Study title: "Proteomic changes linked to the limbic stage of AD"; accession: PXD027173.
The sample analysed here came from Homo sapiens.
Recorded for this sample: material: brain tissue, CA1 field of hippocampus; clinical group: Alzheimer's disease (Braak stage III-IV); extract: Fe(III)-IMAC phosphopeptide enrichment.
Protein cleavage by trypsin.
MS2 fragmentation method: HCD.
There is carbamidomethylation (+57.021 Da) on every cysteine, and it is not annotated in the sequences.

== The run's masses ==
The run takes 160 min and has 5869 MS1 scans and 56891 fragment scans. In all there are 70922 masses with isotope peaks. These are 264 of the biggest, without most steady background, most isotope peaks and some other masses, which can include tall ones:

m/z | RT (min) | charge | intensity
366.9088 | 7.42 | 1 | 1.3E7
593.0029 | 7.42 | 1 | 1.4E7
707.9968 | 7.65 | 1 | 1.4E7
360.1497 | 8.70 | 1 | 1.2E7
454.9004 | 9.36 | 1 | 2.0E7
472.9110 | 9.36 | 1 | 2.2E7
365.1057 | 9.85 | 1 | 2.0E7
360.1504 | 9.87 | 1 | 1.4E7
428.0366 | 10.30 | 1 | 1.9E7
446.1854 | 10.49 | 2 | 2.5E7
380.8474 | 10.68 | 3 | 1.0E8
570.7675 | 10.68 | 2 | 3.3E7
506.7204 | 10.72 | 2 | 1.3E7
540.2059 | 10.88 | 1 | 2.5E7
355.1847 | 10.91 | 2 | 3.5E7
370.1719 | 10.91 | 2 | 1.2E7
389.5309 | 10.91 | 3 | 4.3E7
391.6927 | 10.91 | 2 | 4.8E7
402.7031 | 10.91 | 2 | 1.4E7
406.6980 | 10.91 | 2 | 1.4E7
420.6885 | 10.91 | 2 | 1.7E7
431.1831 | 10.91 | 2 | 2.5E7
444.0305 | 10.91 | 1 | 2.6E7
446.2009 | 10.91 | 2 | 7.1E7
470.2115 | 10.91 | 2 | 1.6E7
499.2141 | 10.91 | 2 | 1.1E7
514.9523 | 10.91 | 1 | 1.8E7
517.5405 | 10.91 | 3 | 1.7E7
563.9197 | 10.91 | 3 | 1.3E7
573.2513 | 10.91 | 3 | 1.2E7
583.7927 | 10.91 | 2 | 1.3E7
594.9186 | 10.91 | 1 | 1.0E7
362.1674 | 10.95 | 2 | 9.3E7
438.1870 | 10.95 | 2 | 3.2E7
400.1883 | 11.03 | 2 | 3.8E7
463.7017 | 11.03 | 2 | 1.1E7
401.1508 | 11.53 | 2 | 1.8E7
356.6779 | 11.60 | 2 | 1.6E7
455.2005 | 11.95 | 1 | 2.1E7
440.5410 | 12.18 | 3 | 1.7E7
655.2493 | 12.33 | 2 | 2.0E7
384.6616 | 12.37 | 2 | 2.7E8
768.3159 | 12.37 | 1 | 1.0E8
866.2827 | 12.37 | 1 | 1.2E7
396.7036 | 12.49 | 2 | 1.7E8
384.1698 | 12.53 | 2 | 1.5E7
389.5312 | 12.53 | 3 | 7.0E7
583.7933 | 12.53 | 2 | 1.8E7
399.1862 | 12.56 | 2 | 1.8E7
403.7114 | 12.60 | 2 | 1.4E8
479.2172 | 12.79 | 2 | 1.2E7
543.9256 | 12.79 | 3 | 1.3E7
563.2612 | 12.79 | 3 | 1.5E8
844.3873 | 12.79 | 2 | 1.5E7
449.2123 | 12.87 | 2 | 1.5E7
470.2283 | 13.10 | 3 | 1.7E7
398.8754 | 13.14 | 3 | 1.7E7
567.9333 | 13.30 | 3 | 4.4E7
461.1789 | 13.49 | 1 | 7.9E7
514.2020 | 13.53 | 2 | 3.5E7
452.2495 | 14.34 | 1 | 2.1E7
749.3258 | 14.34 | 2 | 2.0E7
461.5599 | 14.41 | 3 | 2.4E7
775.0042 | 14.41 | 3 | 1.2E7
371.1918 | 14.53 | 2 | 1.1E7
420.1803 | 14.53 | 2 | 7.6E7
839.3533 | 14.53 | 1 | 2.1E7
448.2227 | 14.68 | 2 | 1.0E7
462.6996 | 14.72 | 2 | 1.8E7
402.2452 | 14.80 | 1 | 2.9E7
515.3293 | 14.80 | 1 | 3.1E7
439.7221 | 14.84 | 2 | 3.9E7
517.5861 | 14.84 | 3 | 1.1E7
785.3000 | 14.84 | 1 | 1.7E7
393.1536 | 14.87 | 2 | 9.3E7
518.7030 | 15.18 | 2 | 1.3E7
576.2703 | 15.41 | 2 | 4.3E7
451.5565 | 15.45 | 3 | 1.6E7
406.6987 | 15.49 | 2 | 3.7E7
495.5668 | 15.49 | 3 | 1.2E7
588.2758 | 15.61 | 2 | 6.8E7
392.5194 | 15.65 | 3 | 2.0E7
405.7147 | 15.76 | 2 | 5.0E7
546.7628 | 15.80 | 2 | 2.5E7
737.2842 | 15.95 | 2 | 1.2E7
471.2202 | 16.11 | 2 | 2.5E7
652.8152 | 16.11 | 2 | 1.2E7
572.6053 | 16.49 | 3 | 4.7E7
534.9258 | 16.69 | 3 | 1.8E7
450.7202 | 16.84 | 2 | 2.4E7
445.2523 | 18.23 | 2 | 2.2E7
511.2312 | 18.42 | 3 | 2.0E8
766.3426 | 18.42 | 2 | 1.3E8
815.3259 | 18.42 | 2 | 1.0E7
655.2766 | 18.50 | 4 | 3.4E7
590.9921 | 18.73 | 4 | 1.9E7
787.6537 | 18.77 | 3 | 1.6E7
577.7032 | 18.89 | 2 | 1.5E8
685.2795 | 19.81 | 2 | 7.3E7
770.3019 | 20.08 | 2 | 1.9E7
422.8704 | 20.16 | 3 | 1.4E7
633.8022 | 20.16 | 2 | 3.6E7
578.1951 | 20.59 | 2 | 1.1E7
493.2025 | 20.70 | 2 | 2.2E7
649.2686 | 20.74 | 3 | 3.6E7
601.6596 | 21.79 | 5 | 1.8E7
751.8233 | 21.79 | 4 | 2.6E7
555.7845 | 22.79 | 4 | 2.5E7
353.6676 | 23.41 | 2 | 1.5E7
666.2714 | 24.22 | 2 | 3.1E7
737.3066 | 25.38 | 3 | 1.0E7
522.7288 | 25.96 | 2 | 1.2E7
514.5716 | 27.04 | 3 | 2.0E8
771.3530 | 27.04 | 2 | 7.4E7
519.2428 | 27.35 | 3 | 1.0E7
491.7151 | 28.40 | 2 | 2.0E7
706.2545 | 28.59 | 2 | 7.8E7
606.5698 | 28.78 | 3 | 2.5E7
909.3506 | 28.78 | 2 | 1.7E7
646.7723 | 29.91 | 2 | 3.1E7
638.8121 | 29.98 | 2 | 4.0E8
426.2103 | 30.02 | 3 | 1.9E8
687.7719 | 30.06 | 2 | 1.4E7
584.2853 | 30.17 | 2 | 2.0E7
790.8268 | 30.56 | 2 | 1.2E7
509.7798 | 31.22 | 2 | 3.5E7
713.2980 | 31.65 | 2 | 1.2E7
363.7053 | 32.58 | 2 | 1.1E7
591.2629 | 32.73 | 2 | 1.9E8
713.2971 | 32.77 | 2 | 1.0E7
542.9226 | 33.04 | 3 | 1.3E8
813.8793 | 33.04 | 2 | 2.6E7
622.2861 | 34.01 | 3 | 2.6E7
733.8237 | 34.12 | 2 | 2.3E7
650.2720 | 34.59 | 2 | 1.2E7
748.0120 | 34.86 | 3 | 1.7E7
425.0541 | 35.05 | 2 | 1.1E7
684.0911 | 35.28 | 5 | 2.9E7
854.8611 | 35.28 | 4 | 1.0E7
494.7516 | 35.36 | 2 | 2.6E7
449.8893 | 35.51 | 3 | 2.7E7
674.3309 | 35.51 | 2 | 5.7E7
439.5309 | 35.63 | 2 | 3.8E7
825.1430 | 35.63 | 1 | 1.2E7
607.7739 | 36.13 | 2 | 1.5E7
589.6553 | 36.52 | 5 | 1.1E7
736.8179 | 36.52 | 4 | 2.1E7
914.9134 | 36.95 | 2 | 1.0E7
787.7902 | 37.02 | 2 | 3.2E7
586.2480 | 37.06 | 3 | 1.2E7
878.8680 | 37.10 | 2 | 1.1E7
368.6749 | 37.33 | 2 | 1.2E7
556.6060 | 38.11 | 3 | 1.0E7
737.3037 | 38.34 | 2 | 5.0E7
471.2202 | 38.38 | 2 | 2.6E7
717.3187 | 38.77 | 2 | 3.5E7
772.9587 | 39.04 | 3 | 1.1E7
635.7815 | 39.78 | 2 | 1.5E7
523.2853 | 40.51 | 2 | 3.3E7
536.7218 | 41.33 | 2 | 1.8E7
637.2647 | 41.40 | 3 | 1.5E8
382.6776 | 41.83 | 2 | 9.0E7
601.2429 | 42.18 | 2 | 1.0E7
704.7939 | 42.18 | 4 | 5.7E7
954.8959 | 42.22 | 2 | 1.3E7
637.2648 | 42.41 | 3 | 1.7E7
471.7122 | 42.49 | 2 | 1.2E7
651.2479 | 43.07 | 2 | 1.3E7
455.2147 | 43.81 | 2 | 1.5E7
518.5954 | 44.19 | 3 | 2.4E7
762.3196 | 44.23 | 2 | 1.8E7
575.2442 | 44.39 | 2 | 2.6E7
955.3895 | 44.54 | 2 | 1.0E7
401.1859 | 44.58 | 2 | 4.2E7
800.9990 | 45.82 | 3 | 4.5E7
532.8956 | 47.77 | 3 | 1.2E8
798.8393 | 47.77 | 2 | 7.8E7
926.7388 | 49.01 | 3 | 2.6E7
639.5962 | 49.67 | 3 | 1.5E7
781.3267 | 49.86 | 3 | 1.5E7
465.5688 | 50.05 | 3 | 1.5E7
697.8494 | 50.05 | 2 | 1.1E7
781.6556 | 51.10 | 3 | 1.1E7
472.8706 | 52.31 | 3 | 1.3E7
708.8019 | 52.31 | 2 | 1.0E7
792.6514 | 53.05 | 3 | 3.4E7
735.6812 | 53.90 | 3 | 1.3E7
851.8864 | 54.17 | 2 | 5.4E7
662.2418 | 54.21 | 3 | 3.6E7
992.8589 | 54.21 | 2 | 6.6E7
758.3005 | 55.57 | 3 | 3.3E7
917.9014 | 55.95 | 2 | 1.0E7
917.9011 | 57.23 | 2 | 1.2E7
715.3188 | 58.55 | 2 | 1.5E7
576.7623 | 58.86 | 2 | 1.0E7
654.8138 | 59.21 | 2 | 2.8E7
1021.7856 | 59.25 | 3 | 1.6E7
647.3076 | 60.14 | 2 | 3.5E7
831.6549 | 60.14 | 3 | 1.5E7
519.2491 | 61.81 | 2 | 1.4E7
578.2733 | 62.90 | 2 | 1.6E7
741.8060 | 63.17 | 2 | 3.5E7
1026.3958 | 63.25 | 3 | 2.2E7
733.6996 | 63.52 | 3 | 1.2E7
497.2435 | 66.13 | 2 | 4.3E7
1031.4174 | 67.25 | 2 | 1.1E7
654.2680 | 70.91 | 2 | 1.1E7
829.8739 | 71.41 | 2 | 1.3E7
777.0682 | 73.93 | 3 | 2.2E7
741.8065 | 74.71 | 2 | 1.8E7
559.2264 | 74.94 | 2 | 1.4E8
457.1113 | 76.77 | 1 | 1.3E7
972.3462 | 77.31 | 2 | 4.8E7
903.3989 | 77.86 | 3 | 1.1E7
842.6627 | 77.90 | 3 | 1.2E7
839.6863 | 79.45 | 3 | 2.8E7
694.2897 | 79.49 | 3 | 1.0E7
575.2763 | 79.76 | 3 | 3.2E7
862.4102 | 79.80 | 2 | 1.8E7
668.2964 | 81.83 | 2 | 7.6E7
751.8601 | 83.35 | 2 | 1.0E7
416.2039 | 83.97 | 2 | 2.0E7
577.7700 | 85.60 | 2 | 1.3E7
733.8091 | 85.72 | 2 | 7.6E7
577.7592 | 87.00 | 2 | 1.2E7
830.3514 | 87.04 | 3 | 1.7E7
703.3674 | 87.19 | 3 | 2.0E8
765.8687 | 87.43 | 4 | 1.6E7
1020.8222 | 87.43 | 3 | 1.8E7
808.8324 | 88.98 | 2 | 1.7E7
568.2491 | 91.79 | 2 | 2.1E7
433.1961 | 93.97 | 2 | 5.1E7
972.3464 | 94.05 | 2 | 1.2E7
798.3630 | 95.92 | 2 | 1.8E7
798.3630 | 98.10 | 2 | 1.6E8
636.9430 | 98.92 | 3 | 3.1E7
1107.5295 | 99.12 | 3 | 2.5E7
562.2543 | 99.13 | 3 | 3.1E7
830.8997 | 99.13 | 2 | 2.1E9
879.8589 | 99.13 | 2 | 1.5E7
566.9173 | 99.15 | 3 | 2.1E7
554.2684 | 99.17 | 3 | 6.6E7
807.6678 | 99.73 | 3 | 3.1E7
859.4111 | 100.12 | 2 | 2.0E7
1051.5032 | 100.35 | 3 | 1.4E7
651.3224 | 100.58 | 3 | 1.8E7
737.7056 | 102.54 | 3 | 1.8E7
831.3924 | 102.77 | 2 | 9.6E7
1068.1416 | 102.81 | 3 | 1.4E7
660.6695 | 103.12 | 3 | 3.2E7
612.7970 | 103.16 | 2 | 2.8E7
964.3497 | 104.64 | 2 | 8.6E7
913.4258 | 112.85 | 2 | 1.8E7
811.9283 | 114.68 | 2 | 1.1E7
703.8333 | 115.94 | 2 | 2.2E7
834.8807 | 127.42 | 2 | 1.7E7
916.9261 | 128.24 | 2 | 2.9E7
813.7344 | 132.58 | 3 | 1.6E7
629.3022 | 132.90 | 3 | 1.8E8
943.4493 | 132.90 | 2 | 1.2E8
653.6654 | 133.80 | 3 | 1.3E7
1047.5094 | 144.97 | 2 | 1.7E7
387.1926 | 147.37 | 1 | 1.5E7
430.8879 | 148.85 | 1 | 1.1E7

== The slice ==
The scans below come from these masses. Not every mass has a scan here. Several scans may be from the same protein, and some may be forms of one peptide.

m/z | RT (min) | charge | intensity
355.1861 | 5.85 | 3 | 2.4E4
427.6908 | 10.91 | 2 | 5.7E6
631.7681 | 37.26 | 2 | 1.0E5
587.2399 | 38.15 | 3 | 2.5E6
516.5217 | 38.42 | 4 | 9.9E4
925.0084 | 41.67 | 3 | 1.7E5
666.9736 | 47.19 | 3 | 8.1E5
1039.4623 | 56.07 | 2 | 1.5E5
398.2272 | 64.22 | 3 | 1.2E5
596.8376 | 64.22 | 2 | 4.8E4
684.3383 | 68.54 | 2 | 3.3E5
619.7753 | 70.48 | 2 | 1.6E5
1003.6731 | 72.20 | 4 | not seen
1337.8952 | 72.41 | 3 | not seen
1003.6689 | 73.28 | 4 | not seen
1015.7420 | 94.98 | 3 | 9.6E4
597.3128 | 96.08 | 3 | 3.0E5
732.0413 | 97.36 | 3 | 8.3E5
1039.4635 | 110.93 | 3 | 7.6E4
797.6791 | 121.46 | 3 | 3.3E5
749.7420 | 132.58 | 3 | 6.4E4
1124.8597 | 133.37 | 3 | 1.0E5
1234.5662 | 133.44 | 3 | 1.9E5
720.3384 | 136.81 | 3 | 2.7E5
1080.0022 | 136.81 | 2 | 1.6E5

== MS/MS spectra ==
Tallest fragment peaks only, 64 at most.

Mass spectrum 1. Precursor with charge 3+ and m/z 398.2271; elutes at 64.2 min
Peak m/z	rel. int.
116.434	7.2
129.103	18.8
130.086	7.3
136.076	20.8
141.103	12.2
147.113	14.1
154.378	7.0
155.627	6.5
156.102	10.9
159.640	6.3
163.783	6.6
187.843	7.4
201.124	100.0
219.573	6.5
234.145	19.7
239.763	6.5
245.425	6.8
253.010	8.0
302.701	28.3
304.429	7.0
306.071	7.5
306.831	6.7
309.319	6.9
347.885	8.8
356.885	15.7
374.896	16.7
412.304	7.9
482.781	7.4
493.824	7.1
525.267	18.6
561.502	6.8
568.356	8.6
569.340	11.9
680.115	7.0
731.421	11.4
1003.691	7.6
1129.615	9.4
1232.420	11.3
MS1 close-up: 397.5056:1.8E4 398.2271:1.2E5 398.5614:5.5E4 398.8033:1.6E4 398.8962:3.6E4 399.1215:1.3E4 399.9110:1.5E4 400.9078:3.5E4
Assigned peaks: y_1 +K at 147.113, y_2 +S at 234.145, y_5 +GAY at 525.267, y_9²⁺ at 482.781, b_5 at 569.340, y_1-H2O at 129.103, y_1-NH3 at 130.086, a_2 at 201.124, imm. Y at 136.076
Possible sequences:
#1 DIIRAVGAYSK - very likely

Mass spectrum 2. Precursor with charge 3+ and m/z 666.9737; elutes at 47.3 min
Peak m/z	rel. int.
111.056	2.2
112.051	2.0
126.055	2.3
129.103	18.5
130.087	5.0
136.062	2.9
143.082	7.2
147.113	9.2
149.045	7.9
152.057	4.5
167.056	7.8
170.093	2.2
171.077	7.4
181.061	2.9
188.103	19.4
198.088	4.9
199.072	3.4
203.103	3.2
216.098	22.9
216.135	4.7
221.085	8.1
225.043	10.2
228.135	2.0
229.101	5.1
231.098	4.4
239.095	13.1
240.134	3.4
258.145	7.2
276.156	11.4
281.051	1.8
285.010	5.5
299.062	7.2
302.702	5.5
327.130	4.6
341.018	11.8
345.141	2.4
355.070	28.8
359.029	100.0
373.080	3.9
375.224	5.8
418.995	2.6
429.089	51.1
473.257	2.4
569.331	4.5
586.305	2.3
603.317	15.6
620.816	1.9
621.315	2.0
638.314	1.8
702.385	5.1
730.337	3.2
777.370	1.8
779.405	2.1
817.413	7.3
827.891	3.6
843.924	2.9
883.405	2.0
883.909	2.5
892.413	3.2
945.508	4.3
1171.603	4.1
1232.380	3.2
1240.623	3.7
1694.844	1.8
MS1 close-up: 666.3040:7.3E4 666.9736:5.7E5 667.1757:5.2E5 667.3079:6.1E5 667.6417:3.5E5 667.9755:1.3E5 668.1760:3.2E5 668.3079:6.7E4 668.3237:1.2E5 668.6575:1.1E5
Assigned peaks: y_1 +K at 147.113, y_2 +E at 276.156, y_3 +V at 375.224, y_5 +PM at 603.317, y_6 +V at 702.385, y_7 +D at 817.413, y_8 +K at 945.508, y_8²⁺ at 473.257, y_10 +PE at 1171.603, y_10²⁺ at 586.305, y_13²⁺ +SKS(ph) at 777.370, y_14²⁺ +T at 827.891, y_15²⁺ +E at 892.413, b_2 +NT at 216.098, b_3 +E at 345.141, y_1-H2O at 129.103, y_1-NH3 at 130.087, y_2-H2O at 258.145, y_11-H3PO4 at 1240.623, y_11-H3PO4²⁺ at 620.816, y_15-H2O²⁺ at 883.405, b_2-H2O at 198.088, b_2-NH3 at 199.072, b_3-H2O at 327.130, b_7-H3PO4 at 730.337, a_2 at 188.103, y_11-H3PO4²⁺ 13C at 621.315, y_15-H2O²⁺ 13C at 883.909
Possible sequences:
#1 NTETSKS(ph)PEKDVPMVEK - near certain

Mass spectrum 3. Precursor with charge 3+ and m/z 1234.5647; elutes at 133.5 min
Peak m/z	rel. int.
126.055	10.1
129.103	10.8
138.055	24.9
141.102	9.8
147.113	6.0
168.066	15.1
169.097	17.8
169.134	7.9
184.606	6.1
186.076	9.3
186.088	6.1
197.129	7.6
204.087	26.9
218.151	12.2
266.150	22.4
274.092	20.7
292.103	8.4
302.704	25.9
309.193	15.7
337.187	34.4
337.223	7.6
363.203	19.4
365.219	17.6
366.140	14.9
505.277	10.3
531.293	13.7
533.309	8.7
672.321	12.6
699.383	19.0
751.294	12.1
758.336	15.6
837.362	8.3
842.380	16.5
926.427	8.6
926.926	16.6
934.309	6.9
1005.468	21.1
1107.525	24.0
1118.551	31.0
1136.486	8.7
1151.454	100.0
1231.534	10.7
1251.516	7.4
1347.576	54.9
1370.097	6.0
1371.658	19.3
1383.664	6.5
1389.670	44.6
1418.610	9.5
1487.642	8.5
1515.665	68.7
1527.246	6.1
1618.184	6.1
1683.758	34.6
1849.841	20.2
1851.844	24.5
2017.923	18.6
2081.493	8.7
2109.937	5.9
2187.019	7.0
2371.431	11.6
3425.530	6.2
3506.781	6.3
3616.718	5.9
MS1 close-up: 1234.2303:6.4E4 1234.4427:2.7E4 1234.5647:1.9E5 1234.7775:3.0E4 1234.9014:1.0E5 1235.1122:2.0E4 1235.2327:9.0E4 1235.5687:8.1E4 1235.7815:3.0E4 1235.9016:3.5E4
Assigned peaks: y_1 +K at 147.113, y_2 +A at 218.151, y_6 at 751.294, y_10 at 1151.454, y_12 +PV at 1347.576, y_13 +A at 1418.610, y_14 +P at 1515.665, y_14²⁺ at 758.336, y_16 +PA at 1683.758, y_16²⁺ at 842.380, y_18 +PA at 1851.844, y_18²⁺ at 926.427, y_22²⁺ at 1107.525, b_6 at 672.321, b_8 +FW at 1005.468, b_9 +L at 1118.551, b_12 +S(ph)TT at 1487.642, b_16 at 1849.841, b_18 +PA at 2017.923, y_1-H2O at 129.103, b_12-H3PO4 at 1389.670, internal-PA-CO at 141.102, internal-PA at 169.097, internal-PV-CO at 169.134, internal-PV at 197.129, internal-PPA at 266.150, internal-PAPA at 337.187, internal-PPPA at 363.203, internal-PAPV at 365.219, internal-PAPAPA at 505.277, internal-PPPAPA at 531.293, internal-PAPAPV at 533.309, y_18²⁺ 13C at 926.926
Possible sequences:
#1 KAEDLDFWLS(ph)TTPPPAPAPAPAPVPSTDECEDAK picked at isotope +1 - toss-up
#2 KAEDLDFWLSTT(ph)PPPAPAPAPAPVPSTDECEDAK picked at isotope +1 - long shot
#3 KAEDLDFWLST(ph)TPPPAPAPAPAPVPSTDECEDAK picked at isotope +1 - long shot

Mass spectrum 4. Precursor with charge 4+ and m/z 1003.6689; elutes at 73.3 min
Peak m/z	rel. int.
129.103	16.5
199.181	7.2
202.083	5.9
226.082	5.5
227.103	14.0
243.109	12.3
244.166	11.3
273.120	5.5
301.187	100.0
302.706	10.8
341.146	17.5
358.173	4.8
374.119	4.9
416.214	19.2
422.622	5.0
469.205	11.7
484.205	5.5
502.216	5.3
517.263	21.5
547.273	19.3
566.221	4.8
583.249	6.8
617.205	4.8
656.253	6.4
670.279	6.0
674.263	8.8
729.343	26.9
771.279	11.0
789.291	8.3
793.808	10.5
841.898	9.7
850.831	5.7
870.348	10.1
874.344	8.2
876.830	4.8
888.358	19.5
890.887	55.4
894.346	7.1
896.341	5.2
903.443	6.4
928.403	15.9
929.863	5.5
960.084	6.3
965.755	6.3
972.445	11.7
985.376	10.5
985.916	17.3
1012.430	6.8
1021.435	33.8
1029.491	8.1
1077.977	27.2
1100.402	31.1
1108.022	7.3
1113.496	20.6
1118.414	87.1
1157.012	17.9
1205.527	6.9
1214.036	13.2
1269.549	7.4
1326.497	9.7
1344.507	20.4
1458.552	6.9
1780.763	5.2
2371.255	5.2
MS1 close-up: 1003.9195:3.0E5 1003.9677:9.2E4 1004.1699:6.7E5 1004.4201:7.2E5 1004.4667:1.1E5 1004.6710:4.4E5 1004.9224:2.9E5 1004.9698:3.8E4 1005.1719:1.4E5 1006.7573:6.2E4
Assigned peaks: y_2 +PK at 244.166, y_3 +G at 301.187, b_3 +EDE at 374.119, b_4 +K at 502.216, b_6 +GD at 674.263, b_7 +D at 789.291, b_8 +V at 888.358, b_10 +DD at 1118.414, b_12 +PE at 1344.507, b_13 +N at 1458.552, b_14²⁺ +Q at 793.808, b_15²⁺ +N at 850.831, b_16²⁺ +S at 894.346, b_17²⁺ +A at 929.863, y_1-H2O at 129.103, y_20-NH3²⁺ at 1012.430, b_4-H2O at 484.205, b_6-H2O at 656.253, b_7-H2O at 771.279, b_8-H2O at 870.348, b_9-H2O at 985.376, b_10-H2O at 1100.402, b_12-H2O at 1326.497, internal-NS at 202.083, internal-PE at 227.103, internal-NQ at 243.109, internal-NSA at 273.120, internal-PEN at 341.146, internal-PENQ at 469.205, internal-PENQN at 583.249, internal-PENQNS at 670.279
Possible sequences:
#1 EDEKGDDVDDPENQNSALADTDASGGLTKES(ph)PDTNGPK - likely
#2 EDEKGDDVDDPENQNSALADTDASGGLT(ph)KESPDTNGPK - long shot

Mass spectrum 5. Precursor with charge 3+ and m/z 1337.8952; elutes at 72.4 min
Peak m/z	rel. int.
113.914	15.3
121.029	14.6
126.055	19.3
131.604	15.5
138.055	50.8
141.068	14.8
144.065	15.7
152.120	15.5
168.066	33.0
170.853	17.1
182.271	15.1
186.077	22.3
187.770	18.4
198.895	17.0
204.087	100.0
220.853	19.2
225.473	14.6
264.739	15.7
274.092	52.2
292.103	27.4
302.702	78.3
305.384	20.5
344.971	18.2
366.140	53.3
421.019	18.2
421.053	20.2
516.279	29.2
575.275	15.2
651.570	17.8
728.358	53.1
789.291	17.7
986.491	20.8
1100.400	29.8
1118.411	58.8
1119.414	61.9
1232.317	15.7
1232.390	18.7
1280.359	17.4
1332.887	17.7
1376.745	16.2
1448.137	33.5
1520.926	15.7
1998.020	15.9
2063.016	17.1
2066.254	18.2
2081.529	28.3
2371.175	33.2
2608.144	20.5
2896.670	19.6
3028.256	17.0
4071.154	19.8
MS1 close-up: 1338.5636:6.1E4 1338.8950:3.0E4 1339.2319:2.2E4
Assigned peaks: y_5 at 516.279, y_7 +PD at 728.358, b_7 at 789.291, b_10 +VDD at 1118.411, b_10-H2O at 1100.400, b_10 13C at 1119.414
Possible sequences:
#1 EDEKGDDVDDPENQNSALADTDASGGLTKES(ph)PDTNGPK - toss-up

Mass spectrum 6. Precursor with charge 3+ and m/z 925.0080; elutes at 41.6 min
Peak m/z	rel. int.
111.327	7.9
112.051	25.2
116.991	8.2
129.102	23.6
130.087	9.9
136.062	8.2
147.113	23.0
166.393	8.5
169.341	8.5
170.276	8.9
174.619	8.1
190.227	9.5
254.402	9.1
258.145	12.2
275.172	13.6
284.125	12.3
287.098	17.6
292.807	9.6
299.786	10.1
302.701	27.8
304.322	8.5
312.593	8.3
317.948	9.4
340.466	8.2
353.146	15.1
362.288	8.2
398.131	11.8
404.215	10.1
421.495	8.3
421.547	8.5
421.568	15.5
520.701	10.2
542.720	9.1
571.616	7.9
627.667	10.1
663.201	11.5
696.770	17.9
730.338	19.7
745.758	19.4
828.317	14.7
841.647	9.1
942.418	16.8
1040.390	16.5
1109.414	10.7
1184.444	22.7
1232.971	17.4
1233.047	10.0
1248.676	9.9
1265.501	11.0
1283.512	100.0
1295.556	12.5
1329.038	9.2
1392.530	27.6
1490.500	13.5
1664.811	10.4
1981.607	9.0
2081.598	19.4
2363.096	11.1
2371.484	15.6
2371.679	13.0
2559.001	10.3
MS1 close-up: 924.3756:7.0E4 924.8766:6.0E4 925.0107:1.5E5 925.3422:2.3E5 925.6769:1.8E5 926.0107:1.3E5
Assigned peaks: y_1 +K at 147.113, y_2 +Q at 275.172, y_3 +E at 404.215, y_6 +S(ph)QE at 828.317, y_8 +PD at 1040.390, y_8²⁺ at 520.701, y_12 at 1490.500, y_12²⁺ at 745.758, b_4 at 287.098, b_12 at 1184.444, b_13 +V at 1283.512, y_1-H2O at 129.102, y_1-NH3 at 130.087, y_2-NH3 at 258.145, y_6-H3PO4 at 730.338, y_8-H3PO4 at 942.418, y_9-H3PO4 at 1109.414, y_12-H3PO4 at 1392.530, y_12-H3PO4²⁺ at 696.770, b_5-H2O at 398.131, b_13-H2O at 1265.501, internal-PAD at 284.125, internal-PADS(ph)PD at 663.201
Possible sequences:
#1 GGGDEESGEHTQVPADS(ph)PDS(ph)QEEQK - very likely

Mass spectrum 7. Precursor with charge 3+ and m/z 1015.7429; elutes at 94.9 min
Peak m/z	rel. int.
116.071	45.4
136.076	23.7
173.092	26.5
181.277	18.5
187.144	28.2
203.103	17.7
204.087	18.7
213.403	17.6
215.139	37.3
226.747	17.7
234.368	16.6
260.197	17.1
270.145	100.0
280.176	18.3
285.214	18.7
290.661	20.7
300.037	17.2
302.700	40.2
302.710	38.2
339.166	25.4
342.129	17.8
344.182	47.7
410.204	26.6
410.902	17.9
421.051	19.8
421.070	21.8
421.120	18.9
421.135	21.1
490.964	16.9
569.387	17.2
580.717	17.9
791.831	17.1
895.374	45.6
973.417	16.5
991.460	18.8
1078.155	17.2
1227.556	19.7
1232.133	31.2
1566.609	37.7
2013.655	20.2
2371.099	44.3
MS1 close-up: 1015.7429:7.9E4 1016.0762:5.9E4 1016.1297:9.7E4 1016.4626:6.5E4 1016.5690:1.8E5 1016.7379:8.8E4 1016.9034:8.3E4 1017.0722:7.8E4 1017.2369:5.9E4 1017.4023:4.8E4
Assigned peaks: y_1 +P at 116.071, y_2 +G at 173.092, y_3 +P at 270.145, b_8 at 895.374, b_15 at 1566.609, y_4-H3PO4 at 339.166, y_5-H3PO4 at 410.204, internal-PED at 342.129
Possible sequences:
#1 NSHELGPCPEDGSDAPLEDSTADAAAS(ph)PGP picked at isotope +1 - toss-up

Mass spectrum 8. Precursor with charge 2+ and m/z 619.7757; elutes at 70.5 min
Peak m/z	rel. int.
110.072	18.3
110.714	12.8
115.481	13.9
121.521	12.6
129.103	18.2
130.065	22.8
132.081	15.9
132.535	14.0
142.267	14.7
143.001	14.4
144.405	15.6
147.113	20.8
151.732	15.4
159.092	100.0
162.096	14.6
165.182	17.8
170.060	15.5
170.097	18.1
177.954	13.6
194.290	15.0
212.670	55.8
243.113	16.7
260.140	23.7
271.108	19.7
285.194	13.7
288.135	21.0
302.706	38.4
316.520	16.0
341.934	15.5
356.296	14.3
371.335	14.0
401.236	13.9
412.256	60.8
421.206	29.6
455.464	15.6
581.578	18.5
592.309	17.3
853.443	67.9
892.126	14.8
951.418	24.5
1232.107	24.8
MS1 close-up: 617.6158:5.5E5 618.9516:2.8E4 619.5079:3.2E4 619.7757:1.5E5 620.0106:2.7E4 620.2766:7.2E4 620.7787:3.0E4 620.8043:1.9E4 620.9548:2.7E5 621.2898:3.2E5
Assigned peaks: y_1 +K at 147.113, y_4 +PPA at 412.256, y_9 at 951.418, b_2 +WT at 288.135, y_1-H2O at 129.103, y_9-H3PO4 at 853.443, a_2 at 260.140, imm. W at 159.092
Possible sequences:
#1 WTDGSLS(ph)PPAK - likely
#2 WTDGS(ph)LSPPAK - long shot

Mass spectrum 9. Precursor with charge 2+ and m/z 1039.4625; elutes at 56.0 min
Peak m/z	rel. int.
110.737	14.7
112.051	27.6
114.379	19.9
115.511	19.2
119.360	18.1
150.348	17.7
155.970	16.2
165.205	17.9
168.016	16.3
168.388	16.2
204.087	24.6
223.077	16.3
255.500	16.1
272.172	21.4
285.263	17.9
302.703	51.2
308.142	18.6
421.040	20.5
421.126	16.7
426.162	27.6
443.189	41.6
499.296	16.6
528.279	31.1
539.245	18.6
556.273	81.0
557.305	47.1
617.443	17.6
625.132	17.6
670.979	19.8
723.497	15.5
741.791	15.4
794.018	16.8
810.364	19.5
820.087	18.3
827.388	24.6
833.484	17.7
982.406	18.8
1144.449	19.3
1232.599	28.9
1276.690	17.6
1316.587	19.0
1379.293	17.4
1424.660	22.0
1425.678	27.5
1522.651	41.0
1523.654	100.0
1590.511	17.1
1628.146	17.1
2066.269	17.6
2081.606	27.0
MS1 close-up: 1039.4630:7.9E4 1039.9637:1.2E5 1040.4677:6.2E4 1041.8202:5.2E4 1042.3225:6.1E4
Assigned peaks: y_2 +PR at 272.172, y_5 +PTS at 557.305, y_10 at 982.406, y_16 at 1522.651, b_5 at 443.189, b_6 +I at 556.273, b_9 +PSS at 827.388, b_5-NH3 at 426.162, b_6-NH3 at 539.245, b_9-NH3 at 810.364, a_6 at 528.279
Possible sequences:
#1 PSSGNIPSSPTASGGGS(ph)PTSPR - likely
#2 PSSGNIPSSPTAS(ph)GGGSPTSPR - long shot

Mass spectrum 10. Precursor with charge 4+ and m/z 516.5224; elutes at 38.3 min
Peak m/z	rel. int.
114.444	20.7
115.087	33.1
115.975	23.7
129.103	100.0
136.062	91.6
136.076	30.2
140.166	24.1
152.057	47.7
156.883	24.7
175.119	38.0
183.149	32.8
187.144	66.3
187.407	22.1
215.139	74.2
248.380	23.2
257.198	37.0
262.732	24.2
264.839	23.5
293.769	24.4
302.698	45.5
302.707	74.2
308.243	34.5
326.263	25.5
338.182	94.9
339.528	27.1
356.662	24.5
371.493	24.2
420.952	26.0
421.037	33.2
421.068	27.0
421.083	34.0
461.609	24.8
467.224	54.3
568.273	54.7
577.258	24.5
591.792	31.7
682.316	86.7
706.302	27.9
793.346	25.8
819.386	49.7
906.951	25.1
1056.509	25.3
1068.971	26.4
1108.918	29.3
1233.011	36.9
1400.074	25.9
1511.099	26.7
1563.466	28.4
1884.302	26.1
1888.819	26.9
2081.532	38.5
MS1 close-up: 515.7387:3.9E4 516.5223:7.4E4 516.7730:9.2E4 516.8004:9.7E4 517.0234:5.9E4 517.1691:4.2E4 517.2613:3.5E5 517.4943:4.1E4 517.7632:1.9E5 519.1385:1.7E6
Assigned peaks: y_1 +R at 175.119, y_2 +Y at 338.182, y_3 +E at 467.224, y_4 +T at 568.273, y_5 +N at 682.316, b_2 +KK at 257.198, b_2²⁺ at 129.103, y_6-NH3 at 793.346, imm. Y at 136.076
Possible sequences:
#1 KKPTS(ph)PVKPIPQNTEYR - likely
#2 KKPT(ph)SPVKPIPQNTEYR - long shot

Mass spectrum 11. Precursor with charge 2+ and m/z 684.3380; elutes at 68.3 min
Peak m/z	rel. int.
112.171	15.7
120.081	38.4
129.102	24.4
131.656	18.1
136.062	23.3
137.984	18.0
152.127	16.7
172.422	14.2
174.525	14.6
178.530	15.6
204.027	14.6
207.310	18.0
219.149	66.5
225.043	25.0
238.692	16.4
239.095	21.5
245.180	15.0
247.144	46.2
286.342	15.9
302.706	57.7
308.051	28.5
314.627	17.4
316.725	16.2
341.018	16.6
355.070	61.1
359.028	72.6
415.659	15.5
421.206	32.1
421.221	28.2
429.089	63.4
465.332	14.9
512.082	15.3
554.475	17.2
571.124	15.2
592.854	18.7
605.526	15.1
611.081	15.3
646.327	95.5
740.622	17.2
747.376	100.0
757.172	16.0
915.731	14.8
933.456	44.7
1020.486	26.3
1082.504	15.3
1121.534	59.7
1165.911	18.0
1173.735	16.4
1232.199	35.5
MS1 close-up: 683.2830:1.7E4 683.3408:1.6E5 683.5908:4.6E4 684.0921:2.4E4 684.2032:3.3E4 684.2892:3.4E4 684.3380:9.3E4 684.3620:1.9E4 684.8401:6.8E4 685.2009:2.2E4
Assigned peaks: y_8 at 646.327, y_9 +T at 747.376, y_10 +W at 933.456, y_11 +S at 1020.486, y_12 +T at 1121.534, b_2 +VF at 247.144, a_2 at 219.149, imm. F at 120.081
Possible sequences:
#1 VFTSWTGGGAAASR - very likely

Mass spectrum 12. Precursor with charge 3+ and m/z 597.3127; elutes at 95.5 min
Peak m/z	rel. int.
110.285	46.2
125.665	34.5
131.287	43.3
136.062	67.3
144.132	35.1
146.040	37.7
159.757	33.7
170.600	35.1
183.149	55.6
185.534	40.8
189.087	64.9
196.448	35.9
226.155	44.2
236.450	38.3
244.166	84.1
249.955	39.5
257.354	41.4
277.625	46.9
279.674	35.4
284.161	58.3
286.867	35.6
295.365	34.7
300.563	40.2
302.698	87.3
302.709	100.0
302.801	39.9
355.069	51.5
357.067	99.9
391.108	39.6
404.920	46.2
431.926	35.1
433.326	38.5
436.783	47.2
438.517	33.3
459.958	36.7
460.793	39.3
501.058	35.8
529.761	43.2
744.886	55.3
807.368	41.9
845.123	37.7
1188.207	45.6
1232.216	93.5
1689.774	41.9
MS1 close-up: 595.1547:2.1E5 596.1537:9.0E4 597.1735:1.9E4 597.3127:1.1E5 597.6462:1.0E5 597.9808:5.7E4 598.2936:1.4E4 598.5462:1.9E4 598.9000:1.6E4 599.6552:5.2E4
Assigned peaks: y_2 +PK at 244.166, y_13²⁺ at 744.886, b_2 +TS at 189.087, y_2-H2O at 226.155, b_3-H2O at 284.161
Possible sequences:
#1 TSLPPIS(ph)PGRYSPIPK - long shot
#2 TSLPPISPGRYS(ph)PIPK - long shot
#3 TSLPPISPGRY(ph)SPIPK - long shot

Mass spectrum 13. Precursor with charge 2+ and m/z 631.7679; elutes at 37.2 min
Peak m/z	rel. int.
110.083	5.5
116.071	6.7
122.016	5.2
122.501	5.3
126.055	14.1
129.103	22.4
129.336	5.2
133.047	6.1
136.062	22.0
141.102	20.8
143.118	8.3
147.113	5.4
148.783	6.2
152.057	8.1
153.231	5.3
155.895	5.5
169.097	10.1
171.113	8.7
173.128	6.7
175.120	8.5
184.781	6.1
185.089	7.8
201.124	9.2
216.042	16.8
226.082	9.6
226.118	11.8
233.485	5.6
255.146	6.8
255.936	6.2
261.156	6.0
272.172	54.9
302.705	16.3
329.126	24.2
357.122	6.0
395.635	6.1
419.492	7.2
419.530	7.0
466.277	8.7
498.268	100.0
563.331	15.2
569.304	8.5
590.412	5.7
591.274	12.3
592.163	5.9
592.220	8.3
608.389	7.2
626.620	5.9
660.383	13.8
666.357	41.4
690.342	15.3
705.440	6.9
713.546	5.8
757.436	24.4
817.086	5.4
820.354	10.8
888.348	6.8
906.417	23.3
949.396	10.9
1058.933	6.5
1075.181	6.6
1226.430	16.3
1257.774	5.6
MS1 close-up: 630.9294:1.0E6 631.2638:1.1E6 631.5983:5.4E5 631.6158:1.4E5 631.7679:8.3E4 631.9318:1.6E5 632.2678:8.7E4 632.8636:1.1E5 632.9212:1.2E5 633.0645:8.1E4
Assigned peaks: y_1 +K at 147.113, y_2 +N at 261.156, y_6 at 591.274, y_7 +V at 690.342, y_9 +SE at 906.417, b_2 +Y(ph)L at 357.122, y_1-H2O at 129.103, a_1 at 216.042, a_2 at 329.126
Possible sequences:
#1 Y(ph)LSEVASGDNK - very likely

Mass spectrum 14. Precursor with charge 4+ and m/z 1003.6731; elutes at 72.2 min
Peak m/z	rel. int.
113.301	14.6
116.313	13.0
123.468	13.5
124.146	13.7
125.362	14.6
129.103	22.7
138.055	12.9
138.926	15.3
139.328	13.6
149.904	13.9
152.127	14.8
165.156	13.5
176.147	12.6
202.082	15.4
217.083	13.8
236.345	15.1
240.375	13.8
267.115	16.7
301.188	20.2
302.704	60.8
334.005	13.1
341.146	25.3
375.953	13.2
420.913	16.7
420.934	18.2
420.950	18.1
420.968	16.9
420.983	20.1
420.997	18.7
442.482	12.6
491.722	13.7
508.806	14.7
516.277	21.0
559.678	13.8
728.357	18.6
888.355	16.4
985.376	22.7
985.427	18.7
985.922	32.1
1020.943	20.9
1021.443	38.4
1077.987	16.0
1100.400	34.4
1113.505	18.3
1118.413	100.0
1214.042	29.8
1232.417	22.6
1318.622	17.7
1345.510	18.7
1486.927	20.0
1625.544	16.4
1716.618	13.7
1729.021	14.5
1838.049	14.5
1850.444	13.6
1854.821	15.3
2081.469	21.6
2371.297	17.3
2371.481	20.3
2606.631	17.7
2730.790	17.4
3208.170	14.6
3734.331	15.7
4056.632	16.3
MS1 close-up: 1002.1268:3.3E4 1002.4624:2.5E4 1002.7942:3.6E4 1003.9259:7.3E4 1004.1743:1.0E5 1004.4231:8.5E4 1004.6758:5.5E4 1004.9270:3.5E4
Assigned peaks: y_3 +GPK at 301.188, y_5 +TN at 516.277, y_7 +PD at 728.357, y_18 at 1854.821, y_19²⁺ +D at 985.427, y_20²⁺ +A at 1020.943, b_8 at 888.355, b_10 +DD at 1118.413, y_1-H2O at 129.103, b_9-H2O at 985.376, b_10-H2O at 1100.400, a_2 at 217.083, internal-SGG at 202.082, internal-PEN at 341.146, y_19²⁺ 13C at 985.922, y_20²⁺ 13C at 1021.443
Possible sequences:
#1 EDEKGDDVDDPENQNSALADTDASGGLTKES(ph)PDTNGPK - toss-up

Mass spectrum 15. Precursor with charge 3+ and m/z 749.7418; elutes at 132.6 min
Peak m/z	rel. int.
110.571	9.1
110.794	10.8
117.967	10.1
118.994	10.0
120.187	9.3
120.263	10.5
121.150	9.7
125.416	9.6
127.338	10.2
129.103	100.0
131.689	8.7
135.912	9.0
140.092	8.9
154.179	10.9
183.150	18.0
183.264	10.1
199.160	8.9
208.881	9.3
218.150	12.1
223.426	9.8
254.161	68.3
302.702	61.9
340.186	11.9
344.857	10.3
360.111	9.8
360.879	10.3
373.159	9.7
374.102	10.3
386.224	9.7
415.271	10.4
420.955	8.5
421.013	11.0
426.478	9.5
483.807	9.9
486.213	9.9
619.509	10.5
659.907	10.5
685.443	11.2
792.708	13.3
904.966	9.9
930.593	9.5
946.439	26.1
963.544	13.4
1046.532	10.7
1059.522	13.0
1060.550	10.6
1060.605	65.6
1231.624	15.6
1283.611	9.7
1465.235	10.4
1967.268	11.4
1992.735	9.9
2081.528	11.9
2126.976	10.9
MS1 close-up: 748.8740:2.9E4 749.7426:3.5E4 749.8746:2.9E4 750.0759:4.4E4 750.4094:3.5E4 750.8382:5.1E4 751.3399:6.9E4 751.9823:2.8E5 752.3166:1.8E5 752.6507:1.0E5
Assigned peaks: y_2 +AK at 218.150, y_9 at 963.544, y_10 +P at 1060.605, b_2 +RP at 254.161, b_8 at 946.439, b_9 +I at 1059.522, y_1-H2O at 129.103, internal-PIE at 340.186
Possible sequences:
#1 RPSS(ph)PLIDIKPIEFGVLSAK - likely
#2 RPS(ph)SPLIDIKPIEFGVLSAK - long shot

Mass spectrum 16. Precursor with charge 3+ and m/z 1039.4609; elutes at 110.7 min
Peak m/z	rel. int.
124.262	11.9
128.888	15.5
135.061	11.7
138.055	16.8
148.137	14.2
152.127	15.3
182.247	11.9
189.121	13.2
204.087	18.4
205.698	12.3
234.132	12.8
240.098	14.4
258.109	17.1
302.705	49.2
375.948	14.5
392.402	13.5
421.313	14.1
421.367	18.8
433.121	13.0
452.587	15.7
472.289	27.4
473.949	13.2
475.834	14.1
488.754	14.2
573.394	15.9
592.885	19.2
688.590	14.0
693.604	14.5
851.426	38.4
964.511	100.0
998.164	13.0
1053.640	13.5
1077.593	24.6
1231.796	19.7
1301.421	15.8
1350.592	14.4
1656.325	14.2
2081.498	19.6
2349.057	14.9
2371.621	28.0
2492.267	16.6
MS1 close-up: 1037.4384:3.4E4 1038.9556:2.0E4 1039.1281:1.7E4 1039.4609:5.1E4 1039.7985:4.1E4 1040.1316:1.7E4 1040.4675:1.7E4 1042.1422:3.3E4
Assigned peaks: y_4 at 472.289, y_7 +SYE at 851.426, y_8 +L at 964.511, y_9 +I at 1077.593, b_2 +EQ at 258.109, b_2-H2O at 240.098
Possible sequences:
#1 EQS(ph)EQETSDPERGQEDLILSYEPVTR picked at isotope +1 - long shot
#2 EQSEQETS(ph)DPERGQEDLILSYEPVTR picked at isotope +1 - long shot
#3 EQSEQET(ph)SDPERGQEDLILSYEPVTR picked at isotope +1 - long shot

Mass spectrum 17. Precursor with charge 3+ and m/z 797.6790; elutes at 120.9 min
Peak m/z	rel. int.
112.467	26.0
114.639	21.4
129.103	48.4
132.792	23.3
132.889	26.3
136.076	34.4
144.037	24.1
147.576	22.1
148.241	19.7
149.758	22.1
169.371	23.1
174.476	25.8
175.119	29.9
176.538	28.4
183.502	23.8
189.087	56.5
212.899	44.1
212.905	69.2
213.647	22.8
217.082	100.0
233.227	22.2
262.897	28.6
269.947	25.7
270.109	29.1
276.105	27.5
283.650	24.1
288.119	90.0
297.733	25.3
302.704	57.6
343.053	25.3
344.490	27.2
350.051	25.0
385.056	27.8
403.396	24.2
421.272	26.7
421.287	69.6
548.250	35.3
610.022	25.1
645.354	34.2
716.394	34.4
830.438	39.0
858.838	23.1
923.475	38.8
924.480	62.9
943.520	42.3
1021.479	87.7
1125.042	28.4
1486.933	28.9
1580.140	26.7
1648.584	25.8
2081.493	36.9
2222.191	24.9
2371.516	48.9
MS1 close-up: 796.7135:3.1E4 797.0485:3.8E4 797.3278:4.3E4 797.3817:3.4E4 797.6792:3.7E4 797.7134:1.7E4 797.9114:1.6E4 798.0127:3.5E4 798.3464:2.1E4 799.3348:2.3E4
Assigned peaks: y_5 at 645.354, y_6 +A at 716.394, y_7 +N at 830.438, y_8 +L at 943.520, b_3 +SAE at 288.119, y_1-H2O at 129.103, b_3-H2O at 270.109, imm. Y at 136.076
Possible sequences:
#1 SAEDLTDGSY(ph)DDVLNAEQLQK - toss-up
#2 SAEDLTDGS(ph)YDDVLNAEQLQK - long shot
#3 SAEDLT(ph)DGSYDDVLNAEQLQK - long shot

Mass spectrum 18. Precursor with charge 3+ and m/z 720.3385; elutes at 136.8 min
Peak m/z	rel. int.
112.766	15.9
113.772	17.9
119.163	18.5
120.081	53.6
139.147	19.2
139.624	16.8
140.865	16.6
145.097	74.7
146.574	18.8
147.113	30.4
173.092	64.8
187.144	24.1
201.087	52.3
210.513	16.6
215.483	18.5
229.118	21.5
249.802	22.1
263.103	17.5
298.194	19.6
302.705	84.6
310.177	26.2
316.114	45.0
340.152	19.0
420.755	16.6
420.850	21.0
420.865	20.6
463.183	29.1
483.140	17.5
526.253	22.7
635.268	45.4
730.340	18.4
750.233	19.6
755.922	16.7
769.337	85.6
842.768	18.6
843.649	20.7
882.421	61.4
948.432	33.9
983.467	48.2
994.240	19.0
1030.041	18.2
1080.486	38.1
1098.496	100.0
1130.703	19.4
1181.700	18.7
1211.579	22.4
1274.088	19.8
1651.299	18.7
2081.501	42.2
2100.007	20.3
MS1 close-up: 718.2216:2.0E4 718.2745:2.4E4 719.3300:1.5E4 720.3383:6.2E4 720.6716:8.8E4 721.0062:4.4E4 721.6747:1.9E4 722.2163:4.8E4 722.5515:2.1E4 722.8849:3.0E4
Assigned peaks: y_1 +K at 147.113, y_2 +Y at 310.177, y_4 +ES at 526.253, y_6 +NE at 769.337, y_7 +L at 882.421, y_8 +T at 983.467, y_9 +D at 1098.496, y_10 +L at 1211.579, b_2 +TA at 173.092, b_6 at 635.268, b_9 +IAE at 948.432, y_9-H2O at 1080.486, b_7-H2O at 730.340, a_2 at 145.097, internal-EA at 201.087, internal-LD at 229.118, internal-FD at 263.103, internal-DEA at 316.114, internal-AFDE at 463.183, imm. F at 120.081
Possible sequences:
#1 TAFDEAIAELDTLNEESYK - near certain

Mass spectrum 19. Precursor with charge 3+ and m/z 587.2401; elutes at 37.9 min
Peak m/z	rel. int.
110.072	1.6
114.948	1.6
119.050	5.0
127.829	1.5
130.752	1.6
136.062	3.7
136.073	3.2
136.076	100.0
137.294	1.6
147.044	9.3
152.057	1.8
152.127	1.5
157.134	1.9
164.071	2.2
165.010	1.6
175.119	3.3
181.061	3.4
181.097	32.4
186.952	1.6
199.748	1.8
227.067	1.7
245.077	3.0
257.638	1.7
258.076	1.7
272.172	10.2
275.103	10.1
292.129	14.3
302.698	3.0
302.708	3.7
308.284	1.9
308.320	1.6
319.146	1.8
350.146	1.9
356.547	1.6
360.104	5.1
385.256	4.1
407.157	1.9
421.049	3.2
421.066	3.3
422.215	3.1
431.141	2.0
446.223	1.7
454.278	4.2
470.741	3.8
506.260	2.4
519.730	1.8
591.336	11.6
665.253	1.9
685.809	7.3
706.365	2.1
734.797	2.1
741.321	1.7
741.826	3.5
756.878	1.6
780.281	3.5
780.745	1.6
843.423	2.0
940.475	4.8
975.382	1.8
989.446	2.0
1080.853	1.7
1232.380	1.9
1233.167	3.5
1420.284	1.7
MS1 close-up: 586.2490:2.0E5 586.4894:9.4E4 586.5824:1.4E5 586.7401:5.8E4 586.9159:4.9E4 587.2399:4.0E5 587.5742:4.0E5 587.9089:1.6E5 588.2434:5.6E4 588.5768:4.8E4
Assigned peaks: y_1 +R at 175.119, y_2 +P at 272.172, y_3 +L at 385.256, y_8²⁺ at 519.730, y_12²⁺ at 734.797, b_2 +YQ at 292.129, b_3 +D at 407.157, y_4-H3PO4 at 454.278, y_5-H3PO4 at 591.336, y_6-H3PO4 at 706.365, y_7-H3PO4 at 843.423, y_7-H3PO4²⁺ at 422.215, y_8-H3PO4 at 940.475, y_8-H3PO4²⁺ at 470.741, y_9-H3PO4²⁺ at 506.260, y_12-H3PO4²⁺ at 685.809, b_2-NH3 at 275.103, internal-DE-H2O at 227.067, internal-DE at 245.077, internal-PHD at 350.146, internal-DED at 360.104, internal-DEDA at 431.141, imm. H at 110.072, imm. Y at 136.076
Possible sequences:
#1 YQDEDAPHDHS(ph)LPR - near certain

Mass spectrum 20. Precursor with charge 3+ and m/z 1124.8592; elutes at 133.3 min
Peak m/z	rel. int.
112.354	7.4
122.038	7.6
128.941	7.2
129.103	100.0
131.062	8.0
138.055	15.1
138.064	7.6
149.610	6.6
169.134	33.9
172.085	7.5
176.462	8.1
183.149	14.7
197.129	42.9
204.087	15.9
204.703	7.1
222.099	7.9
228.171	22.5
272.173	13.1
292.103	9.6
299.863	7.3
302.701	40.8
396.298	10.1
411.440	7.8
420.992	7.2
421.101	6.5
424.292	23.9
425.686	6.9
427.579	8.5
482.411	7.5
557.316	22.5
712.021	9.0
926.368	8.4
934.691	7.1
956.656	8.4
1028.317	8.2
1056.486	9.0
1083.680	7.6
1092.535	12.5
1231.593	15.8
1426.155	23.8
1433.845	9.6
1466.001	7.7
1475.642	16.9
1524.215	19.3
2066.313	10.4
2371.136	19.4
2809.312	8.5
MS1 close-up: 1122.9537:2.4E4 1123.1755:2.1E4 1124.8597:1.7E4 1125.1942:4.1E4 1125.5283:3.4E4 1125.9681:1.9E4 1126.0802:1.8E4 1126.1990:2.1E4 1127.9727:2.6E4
Assigned peaks: y_2 +PR at 272.173, y_4 +ER at 557.316, b_2 +KV at 228.171, b_4 +PV at 424.292, y_18-H3PO4²⁺ at 1056.486, y_25-H3PO4²⁺ at 1426.155, y_27-H3PO4²⁺ at 1524.215, a_4 at 396.298
Possible sequences:
#1 KVPVPEGLDLDAWINEPLS(ph)DSESEDERPR - long shot
#2 KVPVPEGLDLDAWINEPLSDSES(ph)EDERPR - long shot
#3 KVPVPEGLDLDAWINEPLSDS(ph)ESEDERPR - long shot

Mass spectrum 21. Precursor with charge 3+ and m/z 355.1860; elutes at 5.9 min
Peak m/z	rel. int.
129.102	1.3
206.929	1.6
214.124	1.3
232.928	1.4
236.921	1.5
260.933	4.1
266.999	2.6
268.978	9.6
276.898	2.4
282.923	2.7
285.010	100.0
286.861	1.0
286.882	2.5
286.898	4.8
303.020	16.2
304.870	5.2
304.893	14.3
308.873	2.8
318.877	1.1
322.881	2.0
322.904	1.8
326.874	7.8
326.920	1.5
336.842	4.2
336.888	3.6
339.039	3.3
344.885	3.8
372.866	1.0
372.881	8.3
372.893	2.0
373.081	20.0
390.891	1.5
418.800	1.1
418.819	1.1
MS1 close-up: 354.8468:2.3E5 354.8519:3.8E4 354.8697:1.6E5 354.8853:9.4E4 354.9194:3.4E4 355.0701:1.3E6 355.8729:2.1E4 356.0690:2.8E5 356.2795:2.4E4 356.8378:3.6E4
Assigned peaks: b_2²⁺ +KK at 129.102
Possible sequences:
#1 KKPASM(ox)EEK - toss-up

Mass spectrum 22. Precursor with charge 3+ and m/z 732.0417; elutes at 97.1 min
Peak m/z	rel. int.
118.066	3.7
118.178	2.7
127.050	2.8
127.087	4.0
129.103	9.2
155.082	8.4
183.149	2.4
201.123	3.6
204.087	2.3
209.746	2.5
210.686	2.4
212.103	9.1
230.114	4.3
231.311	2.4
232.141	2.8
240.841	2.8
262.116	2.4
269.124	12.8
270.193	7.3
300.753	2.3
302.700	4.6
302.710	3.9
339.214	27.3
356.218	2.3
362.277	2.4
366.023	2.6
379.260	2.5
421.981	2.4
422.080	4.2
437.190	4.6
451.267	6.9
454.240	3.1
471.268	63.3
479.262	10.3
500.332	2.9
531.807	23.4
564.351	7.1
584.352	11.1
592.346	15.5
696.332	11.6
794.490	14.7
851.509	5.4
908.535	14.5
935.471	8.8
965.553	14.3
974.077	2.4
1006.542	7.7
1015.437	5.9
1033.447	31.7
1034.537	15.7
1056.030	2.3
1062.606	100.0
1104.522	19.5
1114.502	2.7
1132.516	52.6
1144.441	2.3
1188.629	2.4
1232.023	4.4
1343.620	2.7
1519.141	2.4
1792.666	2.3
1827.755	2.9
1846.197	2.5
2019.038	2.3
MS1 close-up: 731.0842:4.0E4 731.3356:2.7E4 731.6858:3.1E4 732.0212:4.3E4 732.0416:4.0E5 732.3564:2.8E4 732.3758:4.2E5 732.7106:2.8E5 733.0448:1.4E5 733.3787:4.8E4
Assigned peaks: y_2 +GR at 232.141, y_5 +PAA at 471.268, y_6 +L at 584.352, y_8 +PL at 794.490, y_9 +G at 851.509, y_10 +G at 908.535, y_11 +G at 965.553, y_12 +P at 1062.606, y_12²⁺ at 531.807, b_2 +RL at 270.193, b_3 +S(ph) at 437.190, b_11 at 1033.447, b_12 +V at 1132.516, b_15 +PGG at 1343.620, y_5-NH3 at 454.240, b_2-NH3²⁺ at 127.087, b_3-H3PO4 at 339.214, b_11-H3PO4 at 935.471, b_11-H2O at 1015.437, b_12-H3PO4 at 1034.537, b_12-H2O at 1114.502, a_12 at 1104.522, internal-PG at 155.082, internal-PGG at 212.103, internal-PGGG at 269.124, internal-PGGGPL at 479.262
Possible sequences:
#1 RLS(ph)PPGGSGSGVPGGGPLLPAAGR - very likely

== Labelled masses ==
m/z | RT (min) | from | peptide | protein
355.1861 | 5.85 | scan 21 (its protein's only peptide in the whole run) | KKPASM(ox)EEK (uncertain) | UPF2, if the peptide is right (rests on one peptide)
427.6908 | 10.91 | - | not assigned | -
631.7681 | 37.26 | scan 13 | Y(ph)LSEVASGDNK | YWHAB
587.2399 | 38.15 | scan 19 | YQDEDAPHDHS(ph)LPR | DLG2
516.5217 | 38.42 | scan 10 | KKPTS(ph)PVKPIPQNTEYR (site uncertain) | APC
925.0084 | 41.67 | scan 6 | GGGDEESGEHTQVPADS(ph)PDS(ph)QEEQK | AKAP12
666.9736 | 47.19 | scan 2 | NTETSKS(ph)PEKDVPMVEK | AP3D1 (or a close relative)
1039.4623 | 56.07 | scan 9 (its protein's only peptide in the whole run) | PSSGNIPSSPTASGGGS(ph)PTSPR (site uncertain) | BIN2 (rests on one peptide)
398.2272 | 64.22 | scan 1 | DIIRAVGAYSK | Protease 1 (P15636) of Achromobacter lyticus, a contaminant
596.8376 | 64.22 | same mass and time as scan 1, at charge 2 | DIIRAVGAYSK | Protease 1 (P15636) of Achromobacter lyticus, a contaminant
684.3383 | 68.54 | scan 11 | VFTSWTGGGAAASR | Protease 1 (P15636) of Achromobacter lyticus, a contaminant
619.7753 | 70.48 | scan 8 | WTDGSLS(ph)PPAK (site uncertain) | ARHGEF11
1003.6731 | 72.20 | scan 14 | EDEKGDDVDDPENQNSALADTDASGGLTKES(ph)PDTNGPK (only a guess) | AKAP12, if the peptide is right
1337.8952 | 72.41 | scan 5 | EDEKGDDVDDPENQNSALADTDASGGLTKES(ph)PDTNGPK (only a guess) | AKAP12, if the peptide is right
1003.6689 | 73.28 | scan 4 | EDEKGDDVDDPENQNSALADTDASGGLTKES(ph)PDTNGPK (uncertain) | AKAP12, if the peptide is right
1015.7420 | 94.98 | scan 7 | NSHELGPCPEDGSDAPLEDSTADAAAS(ph)PGP picked at isotope +1 (uncertain) | ARHGEF11, if the peptide is right
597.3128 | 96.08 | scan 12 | TSLPPIS(ph)PGRYSPIPK (only a guess) | DLG2, if the peptide is right
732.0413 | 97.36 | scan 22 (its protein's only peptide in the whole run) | RLS(ph)PPGGSGSGVPGGGPLLPAAGR | NLGN2 (rests on one peptide)
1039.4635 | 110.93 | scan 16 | EQS(ph)EQETSDPERGQEDLILSYEPVTR picked at isotope +1 (only a guess) | DLG2, if the peptide is right
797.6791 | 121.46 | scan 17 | SAEDLTDGSY(ph)DDVLNAEQLQK (site uncertain) | ARMC10 (or a close relative)
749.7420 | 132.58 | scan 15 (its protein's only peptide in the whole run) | RPSS(ph)PLIDIKPIEFGVLSAK (site uncertain) | SYT17 (rests on one peptide)
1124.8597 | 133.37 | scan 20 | KVPVPEGLDLDAWINEPLS(ph)DSESEDERPR (only a guess) | AP3D1 (or a close relative), if the peptide is right
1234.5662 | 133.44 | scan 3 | KAEDLDFWLS(ph)TTPPPAPAPAPAPVPSTDECEDAK picked at isotope +1 (site uncertain) | AP3D1
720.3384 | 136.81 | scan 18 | TAFDEAIAELDTLNEESYK | YWHAB
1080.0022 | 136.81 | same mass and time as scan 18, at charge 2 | TAFDEAIAELDTLNEESYK | YWHAB

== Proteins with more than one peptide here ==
- Scans 1 and 11: 2 peptides of Protease 1 (P15636, Achromobacter lyticus), a common contaminant. These scans cover residues 225-235 and 435-448 of its 653 residues.
- Scans 2 and 3: 2 peptides of Isoform 2 of AP-3 complex subunit delta-1 (AP3D1, O14617-2). These scans cover residues 732-748 and 776-809 of its 1112 residues. 1 of the peptides could also come from a close relative. Scan 20 may belong here too.
- Scans 13 and 18: 2 peptides of 14-3-3 protein beta/alpha (YWHAB, P31946). These scans cover residues 130-140 and 196-214 of its 246 residues.